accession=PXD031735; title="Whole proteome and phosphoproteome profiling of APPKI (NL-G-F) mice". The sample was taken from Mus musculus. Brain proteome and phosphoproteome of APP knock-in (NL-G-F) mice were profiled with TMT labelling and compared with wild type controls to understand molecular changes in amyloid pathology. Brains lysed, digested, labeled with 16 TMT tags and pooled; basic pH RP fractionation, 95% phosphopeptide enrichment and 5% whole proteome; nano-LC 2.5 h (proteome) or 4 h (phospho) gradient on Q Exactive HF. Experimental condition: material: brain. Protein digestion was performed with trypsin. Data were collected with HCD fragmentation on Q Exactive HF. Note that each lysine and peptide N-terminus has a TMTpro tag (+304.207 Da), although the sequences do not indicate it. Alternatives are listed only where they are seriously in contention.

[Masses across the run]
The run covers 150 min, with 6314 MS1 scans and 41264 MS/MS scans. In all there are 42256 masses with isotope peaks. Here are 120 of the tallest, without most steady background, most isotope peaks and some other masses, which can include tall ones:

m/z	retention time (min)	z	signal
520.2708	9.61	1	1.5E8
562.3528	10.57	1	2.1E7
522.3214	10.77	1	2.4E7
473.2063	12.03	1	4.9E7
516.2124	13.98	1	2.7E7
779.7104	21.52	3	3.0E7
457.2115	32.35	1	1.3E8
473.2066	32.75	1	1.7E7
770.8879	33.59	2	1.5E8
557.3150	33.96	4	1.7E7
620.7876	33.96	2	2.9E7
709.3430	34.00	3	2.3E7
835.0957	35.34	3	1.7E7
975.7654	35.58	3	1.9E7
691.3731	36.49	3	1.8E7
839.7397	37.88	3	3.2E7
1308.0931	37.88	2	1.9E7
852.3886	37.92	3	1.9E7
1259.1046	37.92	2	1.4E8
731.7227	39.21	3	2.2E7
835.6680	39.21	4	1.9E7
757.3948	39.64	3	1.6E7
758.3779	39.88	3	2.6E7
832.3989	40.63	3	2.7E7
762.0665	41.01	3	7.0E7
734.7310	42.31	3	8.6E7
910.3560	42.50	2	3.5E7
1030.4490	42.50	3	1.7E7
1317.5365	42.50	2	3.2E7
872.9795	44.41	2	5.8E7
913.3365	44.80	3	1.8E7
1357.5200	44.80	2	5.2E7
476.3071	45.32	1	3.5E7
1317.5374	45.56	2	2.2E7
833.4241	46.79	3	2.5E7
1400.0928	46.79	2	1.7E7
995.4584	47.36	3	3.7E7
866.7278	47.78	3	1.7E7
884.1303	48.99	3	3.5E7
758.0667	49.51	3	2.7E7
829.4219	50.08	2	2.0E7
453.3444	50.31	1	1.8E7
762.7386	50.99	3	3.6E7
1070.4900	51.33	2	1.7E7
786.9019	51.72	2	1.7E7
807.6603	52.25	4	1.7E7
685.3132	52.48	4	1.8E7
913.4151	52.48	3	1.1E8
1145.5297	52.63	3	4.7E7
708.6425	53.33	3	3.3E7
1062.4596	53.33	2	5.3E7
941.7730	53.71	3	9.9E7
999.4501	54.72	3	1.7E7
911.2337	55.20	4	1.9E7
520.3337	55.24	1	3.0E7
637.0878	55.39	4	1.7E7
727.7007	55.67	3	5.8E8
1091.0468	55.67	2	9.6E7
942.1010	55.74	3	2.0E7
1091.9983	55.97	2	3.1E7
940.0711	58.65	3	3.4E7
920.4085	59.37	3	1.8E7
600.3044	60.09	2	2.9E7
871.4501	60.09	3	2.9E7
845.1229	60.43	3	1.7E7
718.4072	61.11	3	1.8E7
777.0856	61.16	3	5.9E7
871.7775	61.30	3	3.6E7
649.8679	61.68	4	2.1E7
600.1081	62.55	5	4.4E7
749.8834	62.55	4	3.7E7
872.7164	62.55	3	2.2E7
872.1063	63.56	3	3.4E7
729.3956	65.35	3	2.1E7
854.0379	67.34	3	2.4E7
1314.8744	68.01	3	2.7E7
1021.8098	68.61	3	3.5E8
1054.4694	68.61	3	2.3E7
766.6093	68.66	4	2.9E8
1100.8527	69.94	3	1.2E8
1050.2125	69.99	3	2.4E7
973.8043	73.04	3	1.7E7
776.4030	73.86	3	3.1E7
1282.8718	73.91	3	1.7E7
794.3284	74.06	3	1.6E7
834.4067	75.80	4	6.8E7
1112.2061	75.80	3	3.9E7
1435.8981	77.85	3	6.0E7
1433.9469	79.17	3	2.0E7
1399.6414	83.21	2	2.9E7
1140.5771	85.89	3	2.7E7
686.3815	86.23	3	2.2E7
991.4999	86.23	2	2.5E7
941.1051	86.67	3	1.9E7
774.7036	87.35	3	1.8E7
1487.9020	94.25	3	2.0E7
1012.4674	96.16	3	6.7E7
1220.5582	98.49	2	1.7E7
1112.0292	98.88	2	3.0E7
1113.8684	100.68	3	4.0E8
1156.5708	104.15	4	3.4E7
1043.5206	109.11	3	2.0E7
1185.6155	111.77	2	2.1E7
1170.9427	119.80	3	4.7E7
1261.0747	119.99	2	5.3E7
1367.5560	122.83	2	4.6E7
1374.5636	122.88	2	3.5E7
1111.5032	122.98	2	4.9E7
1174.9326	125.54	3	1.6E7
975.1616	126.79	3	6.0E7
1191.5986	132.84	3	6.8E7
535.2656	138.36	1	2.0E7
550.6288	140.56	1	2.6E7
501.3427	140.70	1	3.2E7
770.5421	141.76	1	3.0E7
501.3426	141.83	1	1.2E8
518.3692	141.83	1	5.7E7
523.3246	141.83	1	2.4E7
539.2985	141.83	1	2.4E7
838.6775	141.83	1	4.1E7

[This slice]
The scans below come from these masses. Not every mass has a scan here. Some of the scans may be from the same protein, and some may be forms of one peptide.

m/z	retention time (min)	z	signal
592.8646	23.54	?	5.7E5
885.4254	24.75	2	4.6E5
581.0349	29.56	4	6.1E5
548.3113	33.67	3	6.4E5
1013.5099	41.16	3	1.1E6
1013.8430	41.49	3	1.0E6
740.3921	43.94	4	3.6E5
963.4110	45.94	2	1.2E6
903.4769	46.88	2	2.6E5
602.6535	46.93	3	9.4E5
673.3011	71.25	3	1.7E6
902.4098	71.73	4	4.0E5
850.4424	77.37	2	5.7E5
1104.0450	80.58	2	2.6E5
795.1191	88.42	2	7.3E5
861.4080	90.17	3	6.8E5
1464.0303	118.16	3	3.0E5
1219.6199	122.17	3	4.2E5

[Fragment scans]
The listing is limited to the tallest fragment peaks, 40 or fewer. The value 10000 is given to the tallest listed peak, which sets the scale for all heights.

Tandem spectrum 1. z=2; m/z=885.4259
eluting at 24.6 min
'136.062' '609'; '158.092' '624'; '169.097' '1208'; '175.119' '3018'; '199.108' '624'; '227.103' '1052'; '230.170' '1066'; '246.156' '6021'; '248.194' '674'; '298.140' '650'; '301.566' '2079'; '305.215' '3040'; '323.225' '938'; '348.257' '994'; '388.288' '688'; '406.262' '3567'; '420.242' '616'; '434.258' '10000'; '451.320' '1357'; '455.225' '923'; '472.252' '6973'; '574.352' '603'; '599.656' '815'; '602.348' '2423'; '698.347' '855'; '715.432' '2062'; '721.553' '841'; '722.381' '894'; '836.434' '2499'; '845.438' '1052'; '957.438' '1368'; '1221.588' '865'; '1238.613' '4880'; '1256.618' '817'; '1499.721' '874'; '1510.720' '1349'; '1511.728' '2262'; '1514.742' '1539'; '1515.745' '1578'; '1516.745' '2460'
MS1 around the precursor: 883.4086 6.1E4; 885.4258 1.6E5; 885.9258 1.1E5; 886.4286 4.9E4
First choice: EPAISSQNS[+79.9663]PEAR
Confidence in the match: 65%
Other candidates: EPAIS[+79.9663]SQNSPEAR 15%; EPAISS[+79.9663]QNSPEAR 15%
The peaks do not settle the modification site.
Labelled peaks for the leading candidate: {"y1-17": 158.092, "internal PA": 169.097, "y1": 175.119, "internal PE-28": 199.108, "internal PE": 227.103, "y2": 246.156, "internal PEA": 298.140, "whole tag": 305.215, "a1": 406.262, "b1": 434.258, "y4-17": 455.225, "y4": 472.252, "a3": 574.352, "b3": 602.348, "b4": 715.432, "precursor-98(2+)": 836.434, "y9-98": 957.438, "y12-98": 1238.613}

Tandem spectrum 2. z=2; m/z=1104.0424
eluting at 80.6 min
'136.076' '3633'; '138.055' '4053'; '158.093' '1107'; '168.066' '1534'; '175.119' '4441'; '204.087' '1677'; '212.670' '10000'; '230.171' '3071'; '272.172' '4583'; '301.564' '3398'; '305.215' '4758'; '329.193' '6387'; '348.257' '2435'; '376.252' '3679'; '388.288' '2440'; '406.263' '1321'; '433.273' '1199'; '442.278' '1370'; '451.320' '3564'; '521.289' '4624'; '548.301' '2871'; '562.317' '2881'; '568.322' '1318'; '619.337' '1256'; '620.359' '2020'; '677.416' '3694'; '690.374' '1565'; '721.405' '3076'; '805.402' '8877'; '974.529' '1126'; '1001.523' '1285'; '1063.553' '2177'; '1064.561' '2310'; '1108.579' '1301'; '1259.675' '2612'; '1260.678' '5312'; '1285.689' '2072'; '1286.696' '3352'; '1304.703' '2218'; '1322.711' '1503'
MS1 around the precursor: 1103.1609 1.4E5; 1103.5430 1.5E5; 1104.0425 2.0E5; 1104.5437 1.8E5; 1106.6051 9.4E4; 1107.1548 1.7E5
First choice: AGEQDPVPTPAELTS[+79.9663]PGR with an M+1 precursor
Confidence in the match: 55%
Other candidates: AGEQDPVPT[+79.9663]PAELTSPGR with an M+1 precursor 30%; AGEQDPVPTPAELT[+79.9663]SPGR with an M+1 precursor 5%
The peaks do not settle the modification site.
Labelled peaks for the leading candidate: {"y1-17": 158.093, "y1": 175.119, "whole tag": 305.215, "y3": 329.193, "a1": 348.257, "b1": 376.252, "b2": 433.273, "b3": 562.317, "b4": 690.374, "b5": 805.402, "b7": 1001.523}

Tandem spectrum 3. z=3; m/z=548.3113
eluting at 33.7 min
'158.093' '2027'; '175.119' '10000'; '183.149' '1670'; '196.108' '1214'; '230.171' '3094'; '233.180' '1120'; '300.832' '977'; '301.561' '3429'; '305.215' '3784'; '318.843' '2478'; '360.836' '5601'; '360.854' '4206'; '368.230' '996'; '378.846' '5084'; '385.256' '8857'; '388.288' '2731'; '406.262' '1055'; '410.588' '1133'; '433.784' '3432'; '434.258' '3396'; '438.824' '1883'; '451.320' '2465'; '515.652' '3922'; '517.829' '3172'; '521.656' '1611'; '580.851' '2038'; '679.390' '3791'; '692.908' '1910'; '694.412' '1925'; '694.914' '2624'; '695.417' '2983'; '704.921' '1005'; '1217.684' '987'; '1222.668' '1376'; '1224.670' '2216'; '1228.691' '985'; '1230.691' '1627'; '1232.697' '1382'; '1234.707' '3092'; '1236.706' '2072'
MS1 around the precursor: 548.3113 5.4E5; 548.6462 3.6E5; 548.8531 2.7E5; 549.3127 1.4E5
First choice: EKPAGS[+79.9663]PIR
Confidence in the match: 99%
Other candidates: -
Labelled peaks: {"y1-17": 158.093, "y1": 175.119, "whole tag": 305.215, "y3-17": 368.230, "y3": 385.256, "a1": 406.262, "b2(2+)": 433.784, "b1": 434.258, "precursor-98(3+)": 515.652, "b4(2+)": 517.829, "b6-98(2+)": 580.851, "y7-98": 679.390}

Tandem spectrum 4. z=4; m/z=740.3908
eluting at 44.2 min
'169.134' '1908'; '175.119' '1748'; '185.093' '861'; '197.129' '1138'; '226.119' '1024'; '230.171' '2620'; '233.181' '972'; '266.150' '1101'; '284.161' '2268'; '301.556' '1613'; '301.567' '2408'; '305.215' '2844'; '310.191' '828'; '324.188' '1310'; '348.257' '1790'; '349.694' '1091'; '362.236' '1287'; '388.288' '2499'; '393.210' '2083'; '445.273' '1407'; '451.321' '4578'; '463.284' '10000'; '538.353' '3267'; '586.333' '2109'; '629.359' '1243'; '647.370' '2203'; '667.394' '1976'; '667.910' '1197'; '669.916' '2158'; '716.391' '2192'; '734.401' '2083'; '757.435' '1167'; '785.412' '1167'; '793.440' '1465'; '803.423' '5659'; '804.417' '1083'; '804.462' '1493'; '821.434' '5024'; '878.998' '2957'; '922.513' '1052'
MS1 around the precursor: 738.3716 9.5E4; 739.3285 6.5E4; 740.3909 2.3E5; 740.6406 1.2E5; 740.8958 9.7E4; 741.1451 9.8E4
First choice: GTPSSSPVSPQES[+79.9663]PKHESK
Confidence in the match: 85%
Other candidates: GTPSSSPVS[+79.9663]PQESPKHESK 15%
The peaks do not settle the modification site.
Labelled peaks for the leading candidate: {"internal PV-28": 169.134, "internal PS": 185.093, "internal PV": 197.129, "internal PQ": 226.119, "internal SPV-18": 266.150, "internal SPV": 284.161, "whole tag": 305.215, "b1": 362.236, "y6(3+)": 445.273, "y1": 451.321, "b2": 463.284, "y2": 538.353, "b4-18": 629.359, "b4": 647.370, "y3": 667.394, "b5-18": 716.391, "b5": 734.401, "a6": 793.440, "b6-18": 803.423, "y4": 804.462, "b6": 821.434, "y10-98(2+)": 878.998, "y11-98(2+)": 922.513}

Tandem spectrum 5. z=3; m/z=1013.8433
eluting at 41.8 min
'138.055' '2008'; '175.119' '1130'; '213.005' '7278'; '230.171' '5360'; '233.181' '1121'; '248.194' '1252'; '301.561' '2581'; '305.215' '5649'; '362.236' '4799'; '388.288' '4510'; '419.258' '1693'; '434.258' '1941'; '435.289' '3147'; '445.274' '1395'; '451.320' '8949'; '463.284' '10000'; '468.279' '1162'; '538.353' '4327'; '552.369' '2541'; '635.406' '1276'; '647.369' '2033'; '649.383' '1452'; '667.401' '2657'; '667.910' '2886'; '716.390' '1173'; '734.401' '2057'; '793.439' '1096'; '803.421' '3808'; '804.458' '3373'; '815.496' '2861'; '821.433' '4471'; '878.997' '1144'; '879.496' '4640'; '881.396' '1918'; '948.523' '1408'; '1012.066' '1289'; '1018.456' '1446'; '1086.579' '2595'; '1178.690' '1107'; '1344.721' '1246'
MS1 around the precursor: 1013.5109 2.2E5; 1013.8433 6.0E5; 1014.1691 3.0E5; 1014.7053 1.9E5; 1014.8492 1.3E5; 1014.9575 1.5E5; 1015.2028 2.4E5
First choice: GTPSSSPVS[+79.9663]PQES[+79.9663]PKHESK with an M+1 precursor
Confidence in the match: 95%
Other candidates: -
Labelled peaks: {"whole tag": 305.215, "b1": 362.236, "a2": 435.289, "b2-18": 445.274, "y1": 451.320, "b2": 463.284, "y2": 538.353, "b4": 647.369, "y3-18": 649.383, "y3": 667.401, "b5-18": 716.390, "b5": 734.401, "a6": 793.439, "b6-18": 803.421, "y4": 804.458, "b6": 821.433, "y10-98(2+)": 878.997, "y10-98(2+) isotope": 879.496, "b9-98": 1086.579}

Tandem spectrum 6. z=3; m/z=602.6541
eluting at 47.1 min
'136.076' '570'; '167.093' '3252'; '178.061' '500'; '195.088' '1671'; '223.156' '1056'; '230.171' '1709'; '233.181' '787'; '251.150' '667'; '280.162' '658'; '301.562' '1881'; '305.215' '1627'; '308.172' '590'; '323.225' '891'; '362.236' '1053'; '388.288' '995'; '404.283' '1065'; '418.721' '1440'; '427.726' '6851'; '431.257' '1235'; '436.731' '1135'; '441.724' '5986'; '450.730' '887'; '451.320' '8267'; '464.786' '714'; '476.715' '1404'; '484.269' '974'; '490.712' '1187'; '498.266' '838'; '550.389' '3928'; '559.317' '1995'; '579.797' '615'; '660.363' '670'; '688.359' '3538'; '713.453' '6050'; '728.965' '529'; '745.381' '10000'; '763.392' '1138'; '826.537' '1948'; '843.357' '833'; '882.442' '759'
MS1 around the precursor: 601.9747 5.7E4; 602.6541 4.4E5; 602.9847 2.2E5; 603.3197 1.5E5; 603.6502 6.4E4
First choice: GS[+79.9663]QEGHIYVK
Confidence in the match: 99%
Other candidates: -
Labelled peaks: {"immonium Y": 136.076, "internal GH-28": 167.093, "internal GH": 195.088, "internal HI-28": 223.156, "internal HI": 251.150, "whole tag": 305.215, "internal GHI": 308.172, "b1": 362.236, "b2-98": 431.257, "b6-98(2+)": 441.724, "y1": 451.320, "b6(2+)": 490.712, "b7-98(2+)": 498.266, "y2": 550.389, "b3-98": 559.317, "b8-98(2+)": 579.797, "b4-98": 688.359, "y3": 713.453, "b5-98": 745.381, "y4": 826.537, "b5": 843.357, "b6-98": 882.442}

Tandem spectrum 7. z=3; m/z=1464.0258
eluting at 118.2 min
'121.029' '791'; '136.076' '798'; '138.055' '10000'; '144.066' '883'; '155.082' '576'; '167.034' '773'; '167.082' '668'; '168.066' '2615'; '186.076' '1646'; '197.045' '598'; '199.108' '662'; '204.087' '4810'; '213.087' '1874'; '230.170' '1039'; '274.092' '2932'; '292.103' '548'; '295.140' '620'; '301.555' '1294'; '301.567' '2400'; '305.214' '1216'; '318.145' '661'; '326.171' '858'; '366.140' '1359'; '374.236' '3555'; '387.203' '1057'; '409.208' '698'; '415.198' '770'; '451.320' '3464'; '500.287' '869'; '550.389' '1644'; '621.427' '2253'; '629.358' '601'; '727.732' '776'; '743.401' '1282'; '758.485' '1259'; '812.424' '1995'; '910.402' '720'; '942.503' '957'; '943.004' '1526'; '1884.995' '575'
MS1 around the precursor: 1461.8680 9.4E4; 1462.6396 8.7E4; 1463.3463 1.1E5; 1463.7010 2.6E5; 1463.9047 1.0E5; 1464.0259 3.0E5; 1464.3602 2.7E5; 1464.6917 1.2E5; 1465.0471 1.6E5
First choice: S[+79.9663]PSANS[+79.9663]PQSSAVSPTPDITSEPPGYIYSSNFHAVK with an M+2 precursor
Confidence in the match: 40%
Other candidates: S[+79.9663]PSANSPQSSAVS[+79.9663]PTPDITSEPPGYIYSSNFHAVK with an M+2 precursor 5%; anything else 55%
The peaks do not settle the modification site.
Labelled peaks for the leading candidate: {"immonium Y": 136.076, "whole tag": 305.214, "internal PGY": 318.145, "internal PDI": 326.171, "internal PPGY": 415.198, "y1": 451.320, "y2": 550.389, "y3": 621.427, "b4-98": 629.358, "b5-98": 743.401, "y4": 758.485, "b6-98": 910.402, "y14(2+)": 942.503, "y14(2+) isotope": 943.004}

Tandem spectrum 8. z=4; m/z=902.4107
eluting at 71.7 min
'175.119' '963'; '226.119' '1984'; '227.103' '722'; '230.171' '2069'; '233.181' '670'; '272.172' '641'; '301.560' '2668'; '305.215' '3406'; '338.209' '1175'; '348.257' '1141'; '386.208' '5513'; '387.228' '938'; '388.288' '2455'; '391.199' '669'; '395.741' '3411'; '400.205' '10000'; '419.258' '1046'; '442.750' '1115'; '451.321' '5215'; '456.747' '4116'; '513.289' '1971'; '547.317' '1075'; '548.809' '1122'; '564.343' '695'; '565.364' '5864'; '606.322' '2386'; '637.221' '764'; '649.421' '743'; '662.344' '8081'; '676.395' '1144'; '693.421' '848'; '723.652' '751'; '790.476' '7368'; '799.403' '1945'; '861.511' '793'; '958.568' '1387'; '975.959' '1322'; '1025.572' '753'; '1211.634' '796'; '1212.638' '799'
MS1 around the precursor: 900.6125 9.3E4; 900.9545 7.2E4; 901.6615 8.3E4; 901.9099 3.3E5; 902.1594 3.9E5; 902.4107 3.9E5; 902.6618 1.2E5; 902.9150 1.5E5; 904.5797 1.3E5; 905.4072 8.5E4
First choice: NGADHLLADAYS[+79.9663]GHDGS[+79.9663]PEM[+15.9949]QPAPQNK with an M+2 precursor
Confidence in the match: 55%
Other candidates: NGADHLLADAY[+79.9663]SGHDGS[+79.9663]PEM[+15.9949]QPAPQNK with an M+2 precursor 35%; NGADHLLADAY[+79.9663]S[+79.9663]GHDGSPEM[+15.9949]QPAPQNK with an M+2 precursor 10%
The peaks do not settle the modification site.
Labelled peaks for the leading candidate: {"internal QP": 226.119, "internal PE": 227.103, "whole tag": 305.215, "y4-17(2+)": 387.228, "b5-18(2+)": 391.199, "y4(2+)": 395.741, "b5(2+)": 400.205, "b1": 419.258, "y1": 451.321, "b6(2+)": 456.747, "b7(2+)": 513.289, "b3": 547.317, "b8(2+)": 548.809, "y2": 565.364, "b9(2+)": 606.322, "b4": 662.344, "y3-17": 676.395, "y3": 693.421, "y4": 790.476, "b5": 799.403, "y5": 861.511, "y6": 958.568, "b7": 1025.572, "b9": 1211.634, "b9 isotope": 1212.638}

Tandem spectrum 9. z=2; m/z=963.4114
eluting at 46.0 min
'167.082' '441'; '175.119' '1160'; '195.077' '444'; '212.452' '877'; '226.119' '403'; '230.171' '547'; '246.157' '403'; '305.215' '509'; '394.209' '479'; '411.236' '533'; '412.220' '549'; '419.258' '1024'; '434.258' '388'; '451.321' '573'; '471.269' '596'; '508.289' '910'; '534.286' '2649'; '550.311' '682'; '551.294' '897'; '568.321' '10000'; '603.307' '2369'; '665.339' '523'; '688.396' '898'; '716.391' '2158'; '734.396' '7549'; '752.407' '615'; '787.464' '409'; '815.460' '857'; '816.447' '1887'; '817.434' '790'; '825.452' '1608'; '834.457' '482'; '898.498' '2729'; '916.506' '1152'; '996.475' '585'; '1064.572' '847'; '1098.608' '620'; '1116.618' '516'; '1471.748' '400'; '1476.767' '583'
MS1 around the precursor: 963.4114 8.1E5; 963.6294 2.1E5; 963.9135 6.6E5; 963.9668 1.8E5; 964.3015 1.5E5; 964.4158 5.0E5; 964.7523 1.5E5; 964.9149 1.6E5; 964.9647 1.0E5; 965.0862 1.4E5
First choice: NDS[+79.9663]IVT[+79.9663]PS[+79.9663]PPQAR
Confidence in the match: 99%
Other candidates: -
Labelled peaks: {"y1": 175.119, "internal PQ": 226.119, "y2": 246.157, "whole tag": 305.215, "internal PPQA": 394.209, "b1": 419.258, "y4": 471.269, "b2": 534.286, "y5-17": 551.294, "y5": 568.321, "b3-98": 603.307, "b4-98": 716.391, "y7-98": 734.396, "b5-98": 815.460, "b6-98": 996.475}

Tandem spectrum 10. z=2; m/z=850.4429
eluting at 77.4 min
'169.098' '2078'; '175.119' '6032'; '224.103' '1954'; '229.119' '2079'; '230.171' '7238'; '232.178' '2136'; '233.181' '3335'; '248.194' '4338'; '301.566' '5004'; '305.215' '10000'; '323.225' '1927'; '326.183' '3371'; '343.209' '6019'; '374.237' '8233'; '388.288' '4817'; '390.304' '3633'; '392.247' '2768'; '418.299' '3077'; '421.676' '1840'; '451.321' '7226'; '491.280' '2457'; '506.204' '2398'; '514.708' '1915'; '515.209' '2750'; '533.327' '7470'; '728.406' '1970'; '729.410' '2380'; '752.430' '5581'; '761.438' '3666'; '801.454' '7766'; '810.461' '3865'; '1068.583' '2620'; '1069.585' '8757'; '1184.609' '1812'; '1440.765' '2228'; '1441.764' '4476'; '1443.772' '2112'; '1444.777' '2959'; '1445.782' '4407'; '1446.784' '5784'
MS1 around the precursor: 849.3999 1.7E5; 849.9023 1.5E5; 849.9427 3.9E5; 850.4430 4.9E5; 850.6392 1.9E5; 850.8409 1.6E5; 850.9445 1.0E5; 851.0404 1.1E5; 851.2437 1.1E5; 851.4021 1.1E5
First choice: LDLT[+79.9663]GSGGTAVPAR with an M+1 precursor
Confidence in the match: 60%
Other candidates: LDLTGS[+79.9663]GGTAVPAR with an M+1 precursor 25%; anything else 15%
The peaks do not settle the modification site.
Labelled peaks for the leading candidate: {"y1": 175.119, "whole tag": 305.215, "y3-17": 326.183, "y3": 343.209, "a1": 390.304, "b1": 418.299, "b2": 533.327, "y8": 728.406, "y8 isotope": 729.410, "y12-98": 1068.583, "y12-98 isotope": 1069.585}

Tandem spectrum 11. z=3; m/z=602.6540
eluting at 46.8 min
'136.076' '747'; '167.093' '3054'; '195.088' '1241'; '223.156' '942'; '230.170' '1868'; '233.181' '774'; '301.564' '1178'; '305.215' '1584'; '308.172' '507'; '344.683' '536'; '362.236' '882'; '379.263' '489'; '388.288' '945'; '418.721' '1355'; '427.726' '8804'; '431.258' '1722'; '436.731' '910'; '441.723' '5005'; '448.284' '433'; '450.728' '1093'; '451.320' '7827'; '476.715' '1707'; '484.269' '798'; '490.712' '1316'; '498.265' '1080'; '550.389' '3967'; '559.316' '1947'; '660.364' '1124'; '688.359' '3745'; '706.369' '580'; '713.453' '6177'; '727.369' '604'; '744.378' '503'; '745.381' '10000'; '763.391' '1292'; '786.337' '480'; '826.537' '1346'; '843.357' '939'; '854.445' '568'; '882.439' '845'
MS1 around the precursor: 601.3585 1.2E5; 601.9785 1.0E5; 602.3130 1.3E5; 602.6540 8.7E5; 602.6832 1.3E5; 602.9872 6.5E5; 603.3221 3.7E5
The same precursor as scan 6 and at about the same time. Shared peaks include that scan's b1, b5, b6(2+), y1, y2, y3 and y4.
First choice: GS[+79.9663]QEGHIYVK
Confidence in the match: 99%
Other candidates: -
Labelled peaks: {"immonium Y": 136.076, "internal GH-28": 167.093, "internal GH": 195.088, "whole tag": 305.215, "internal GHI": 308.172, "b1": 362.236, "b2-98": 431.258, "b6-98(2+)": 441.723, "y1": 451.320, "b6(2+)": 490.712, "b7-98(2+)": 498.265, "y2": 550.389, "b3-98": 559.316, "b4-98": 688.359, "y3": 713.453, "b5-98": 745.381, "b4": 786.337, "y4": 826.537, "b5": 843.357, "b6-98": 882.439}

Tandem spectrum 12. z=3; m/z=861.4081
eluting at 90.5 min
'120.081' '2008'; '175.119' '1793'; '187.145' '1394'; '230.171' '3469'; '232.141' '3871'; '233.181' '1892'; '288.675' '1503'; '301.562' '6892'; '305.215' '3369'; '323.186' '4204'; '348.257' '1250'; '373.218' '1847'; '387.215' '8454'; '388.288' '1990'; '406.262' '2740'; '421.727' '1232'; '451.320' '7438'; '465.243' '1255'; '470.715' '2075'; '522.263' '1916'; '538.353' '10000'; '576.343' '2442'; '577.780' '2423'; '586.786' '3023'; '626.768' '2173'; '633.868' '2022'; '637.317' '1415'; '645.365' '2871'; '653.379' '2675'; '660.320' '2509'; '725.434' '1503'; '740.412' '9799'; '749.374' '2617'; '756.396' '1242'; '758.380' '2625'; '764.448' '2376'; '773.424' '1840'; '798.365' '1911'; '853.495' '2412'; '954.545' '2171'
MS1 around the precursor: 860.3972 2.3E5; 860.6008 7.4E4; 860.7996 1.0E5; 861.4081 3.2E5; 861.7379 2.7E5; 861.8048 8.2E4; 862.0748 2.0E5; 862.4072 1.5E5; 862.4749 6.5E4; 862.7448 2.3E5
First choice: RDS[+79.9663]QS[+79.9663]SNEFLTISDSK
Confidence in the match: 90%
Other candidates: RDS[+79.9663]QSS[+79.9663]NEFLTISDSK 10%
The peaks do not settle the modification site.
Labelled peaks for the leading candidate: {"immonium F": 120.081, "b2(2+)": 288.675, "whole tag": 305.215, "b3-98(2+)": 323.186, "b4-98(2+)": 387.215, "y1": 451.320, "b5-98(2+)": 470.715, "y2": 538.353, "b2": 576.343, "b3-98": 645.365, "y3": 653.379, "y4": 740.412, "b4-98": 773.424, "y5": 853.495, "y6": 954.545}

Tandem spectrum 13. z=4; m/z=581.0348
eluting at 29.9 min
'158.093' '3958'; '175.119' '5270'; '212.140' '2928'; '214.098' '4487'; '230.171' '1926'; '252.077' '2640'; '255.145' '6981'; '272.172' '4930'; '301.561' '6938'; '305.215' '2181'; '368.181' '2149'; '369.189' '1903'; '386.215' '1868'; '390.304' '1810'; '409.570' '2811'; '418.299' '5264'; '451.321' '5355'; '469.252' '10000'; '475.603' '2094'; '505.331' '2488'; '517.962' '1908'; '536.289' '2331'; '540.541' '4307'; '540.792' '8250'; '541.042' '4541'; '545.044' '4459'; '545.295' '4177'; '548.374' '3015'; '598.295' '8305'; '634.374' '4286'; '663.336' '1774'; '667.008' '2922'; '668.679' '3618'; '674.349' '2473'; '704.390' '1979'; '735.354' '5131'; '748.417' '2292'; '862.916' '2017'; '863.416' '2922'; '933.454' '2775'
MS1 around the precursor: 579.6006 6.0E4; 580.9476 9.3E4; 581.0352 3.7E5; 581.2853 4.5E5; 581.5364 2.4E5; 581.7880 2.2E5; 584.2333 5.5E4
First choice: ISENPRRSPT[+79.9663]HEM[+15.9949]NPR
Confidence in the match: 60%
Other candidates: ISENPRRS[+79.9663]PTHEM[+15.9949]NPR 30%
The peaks do not settle the modification site.
Labelled peaks for the leading candidate: {"y1-17": 158.093, "y1": 175.119, "y2-17": 255.145, "y2": 272.172, "whole tag": 305.215, "y3-17": 369.189, "y3": 386.215, "a1": 390.304, "b1": 418.299, "y4-64": 469.252, "b2": 505.331, "y5-64": 598.295, "b3": 634.374, "y6-64": 735.354, "b4": 748.417}

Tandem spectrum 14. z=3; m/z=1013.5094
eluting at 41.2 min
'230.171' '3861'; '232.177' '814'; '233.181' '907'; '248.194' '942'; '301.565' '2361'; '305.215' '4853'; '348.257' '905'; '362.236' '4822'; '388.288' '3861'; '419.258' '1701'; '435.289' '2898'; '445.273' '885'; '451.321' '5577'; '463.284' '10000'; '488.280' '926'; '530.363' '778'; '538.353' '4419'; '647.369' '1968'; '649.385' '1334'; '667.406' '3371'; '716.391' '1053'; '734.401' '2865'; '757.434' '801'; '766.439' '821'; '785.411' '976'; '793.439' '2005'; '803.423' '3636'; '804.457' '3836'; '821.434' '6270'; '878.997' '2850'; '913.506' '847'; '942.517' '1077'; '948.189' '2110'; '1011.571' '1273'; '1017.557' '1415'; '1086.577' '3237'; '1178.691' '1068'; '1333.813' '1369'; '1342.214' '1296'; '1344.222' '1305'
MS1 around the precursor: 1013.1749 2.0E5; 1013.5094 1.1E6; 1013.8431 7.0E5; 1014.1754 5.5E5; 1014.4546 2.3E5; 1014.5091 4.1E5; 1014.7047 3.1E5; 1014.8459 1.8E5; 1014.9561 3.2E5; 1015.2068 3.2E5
Relative to scan 4, this peptide measures about 79.97 Da heavier. Recurring here: scan 4's b1, b2, b4, b5, b6, y1, y2 and y4.
First choice: GTPSSSPVS[+79.9663]PQES[+79.9663]PKHESK
Confidence in the match: 99%
Other candidates: -
Labelled peaks: {"whole tag": 305.215, "b1": 362.236, "a2": 435.289, "b2-18": 445.273, "y1": 451.321, "b2": 463.284, "internal PK": 530.363, "y2": 538.353, "b4": 647.369, "y3-18": 649.385, "b5-18": 716.391, "b5": 734.401, "y8-98(2+)": 766.439, "a6": 793.439, "b6-18": 803.423, "y4": 804.457, "b6": 821.434, "y10-98(2+)": 878.997, "b8": 1017.557, "b9-98": 1086.577, "y6": 1333.813}

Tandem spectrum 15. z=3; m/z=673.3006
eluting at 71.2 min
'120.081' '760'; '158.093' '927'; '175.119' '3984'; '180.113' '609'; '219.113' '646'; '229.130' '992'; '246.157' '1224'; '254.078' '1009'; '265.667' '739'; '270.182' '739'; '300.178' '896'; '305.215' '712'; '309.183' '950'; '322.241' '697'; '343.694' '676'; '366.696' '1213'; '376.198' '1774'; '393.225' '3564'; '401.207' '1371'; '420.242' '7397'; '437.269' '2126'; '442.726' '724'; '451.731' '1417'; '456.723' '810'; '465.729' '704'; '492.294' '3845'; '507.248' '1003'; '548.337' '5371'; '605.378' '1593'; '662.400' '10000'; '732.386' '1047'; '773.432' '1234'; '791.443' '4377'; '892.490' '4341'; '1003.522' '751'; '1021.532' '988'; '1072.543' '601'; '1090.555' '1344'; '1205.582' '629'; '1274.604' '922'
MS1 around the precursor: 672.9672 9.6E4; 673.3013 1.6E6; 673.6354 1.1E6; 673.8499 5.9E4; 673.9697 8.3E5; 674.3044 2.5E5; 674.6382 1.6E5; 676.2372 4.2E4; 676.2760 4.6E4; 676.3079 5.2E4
First choice: no confident match

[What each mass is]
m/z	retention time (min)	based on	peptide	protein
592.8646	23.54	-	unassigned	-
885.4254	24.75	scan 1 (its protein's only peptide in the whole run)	EPAISSQNS[+79.9663]PEAR (site uncertain)	Tcea1 (rests on one peptide)
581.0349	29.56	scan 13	ISENPRRSPT[+79.9663]HEM[+15.9949]NPR (site uncertain)	Opalin
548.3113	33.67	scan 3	EKPAGS[+79.9663]PIR	Madd
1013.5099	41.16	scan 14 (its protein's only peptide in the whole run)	GTPSSSPVS[+79.9663]PQES[+79.9663]PKHESK	Sorbs1 (rests on one peptide)
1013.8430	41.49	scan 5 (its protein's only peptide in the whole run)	GTPSSSPVS[+79.9663]PQES[+79.9663]PKHESK with an M+1 precursor	Sorbs1 (rests on one peptide)
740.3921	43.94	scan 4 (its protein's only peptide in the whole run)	GTPSSSPVSPQES[+79.9663]PKHESK (site uncertain)	Sorbs1 (rests on one peptide)
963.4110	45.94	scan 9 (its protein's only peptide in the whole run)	NDS[+79.9663]IVT[+79.9663]PS[+79.9663]PPQAR	Mff (rests on one peptide)
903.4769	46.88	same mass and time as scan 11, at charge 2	GS[+79.9663]QEGHIYVK	Opalin
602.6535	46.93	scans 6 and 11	GS[+79.9663]QEGHIYVK	Opalin
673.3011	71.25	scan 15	unassigned	-
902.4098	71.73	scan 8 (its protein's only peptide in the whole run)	NGADHLLADAYS[+79.9663]GHDGS[+79.9663]PEM[+15.9949]QPAPQNK with an M+2 precursor (site uncertain)	Nsmf (rests on one peptide)
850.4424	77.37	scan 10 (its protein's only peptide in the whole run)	LDLT[+79.9663]GSGGTAVPAR with an M+1 precursor (site uncertain)	Hspa12a (rests on one peptide)
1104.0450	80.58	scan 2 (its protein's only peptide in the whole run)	AGEQDPVPTPAELTS[+79.9663]PGR with an M+1 precursor (site uncertain)	Sorbs1 (rests on one peptide)
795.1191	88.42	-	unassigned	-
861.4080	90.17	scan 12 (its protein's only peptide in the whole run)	RDS[+79.9663]QS[+79.9663]SNEFLTISDSK (site uncertain)	Bmp2k (rests on one peptide)
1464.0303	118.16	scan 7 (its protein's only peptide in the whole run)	S[+79.9663]PSANS[+79.9663]PQSSAVSPTPDITSEPPGYIYSSNFHAVK with an M+2 precursor (only a guess)	Sorbs1, if the peptide is right (rests on one peptide)
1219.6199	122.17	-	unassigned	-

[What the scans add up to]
- Scans 2, 4, 5 and 14: 2 peptides of Sorbin and SH3 domain-containing protein 1 (Sorbs1, Q62417). These scans cover residues 50-68 and 171-188 of its 1290 residues. Scan 7 may belong here too.
- Scans 6, 11 and 13: 2 peptides of Opalin (Opalin, Q7M750). These scans cover residues 83-108 of its 143 residues.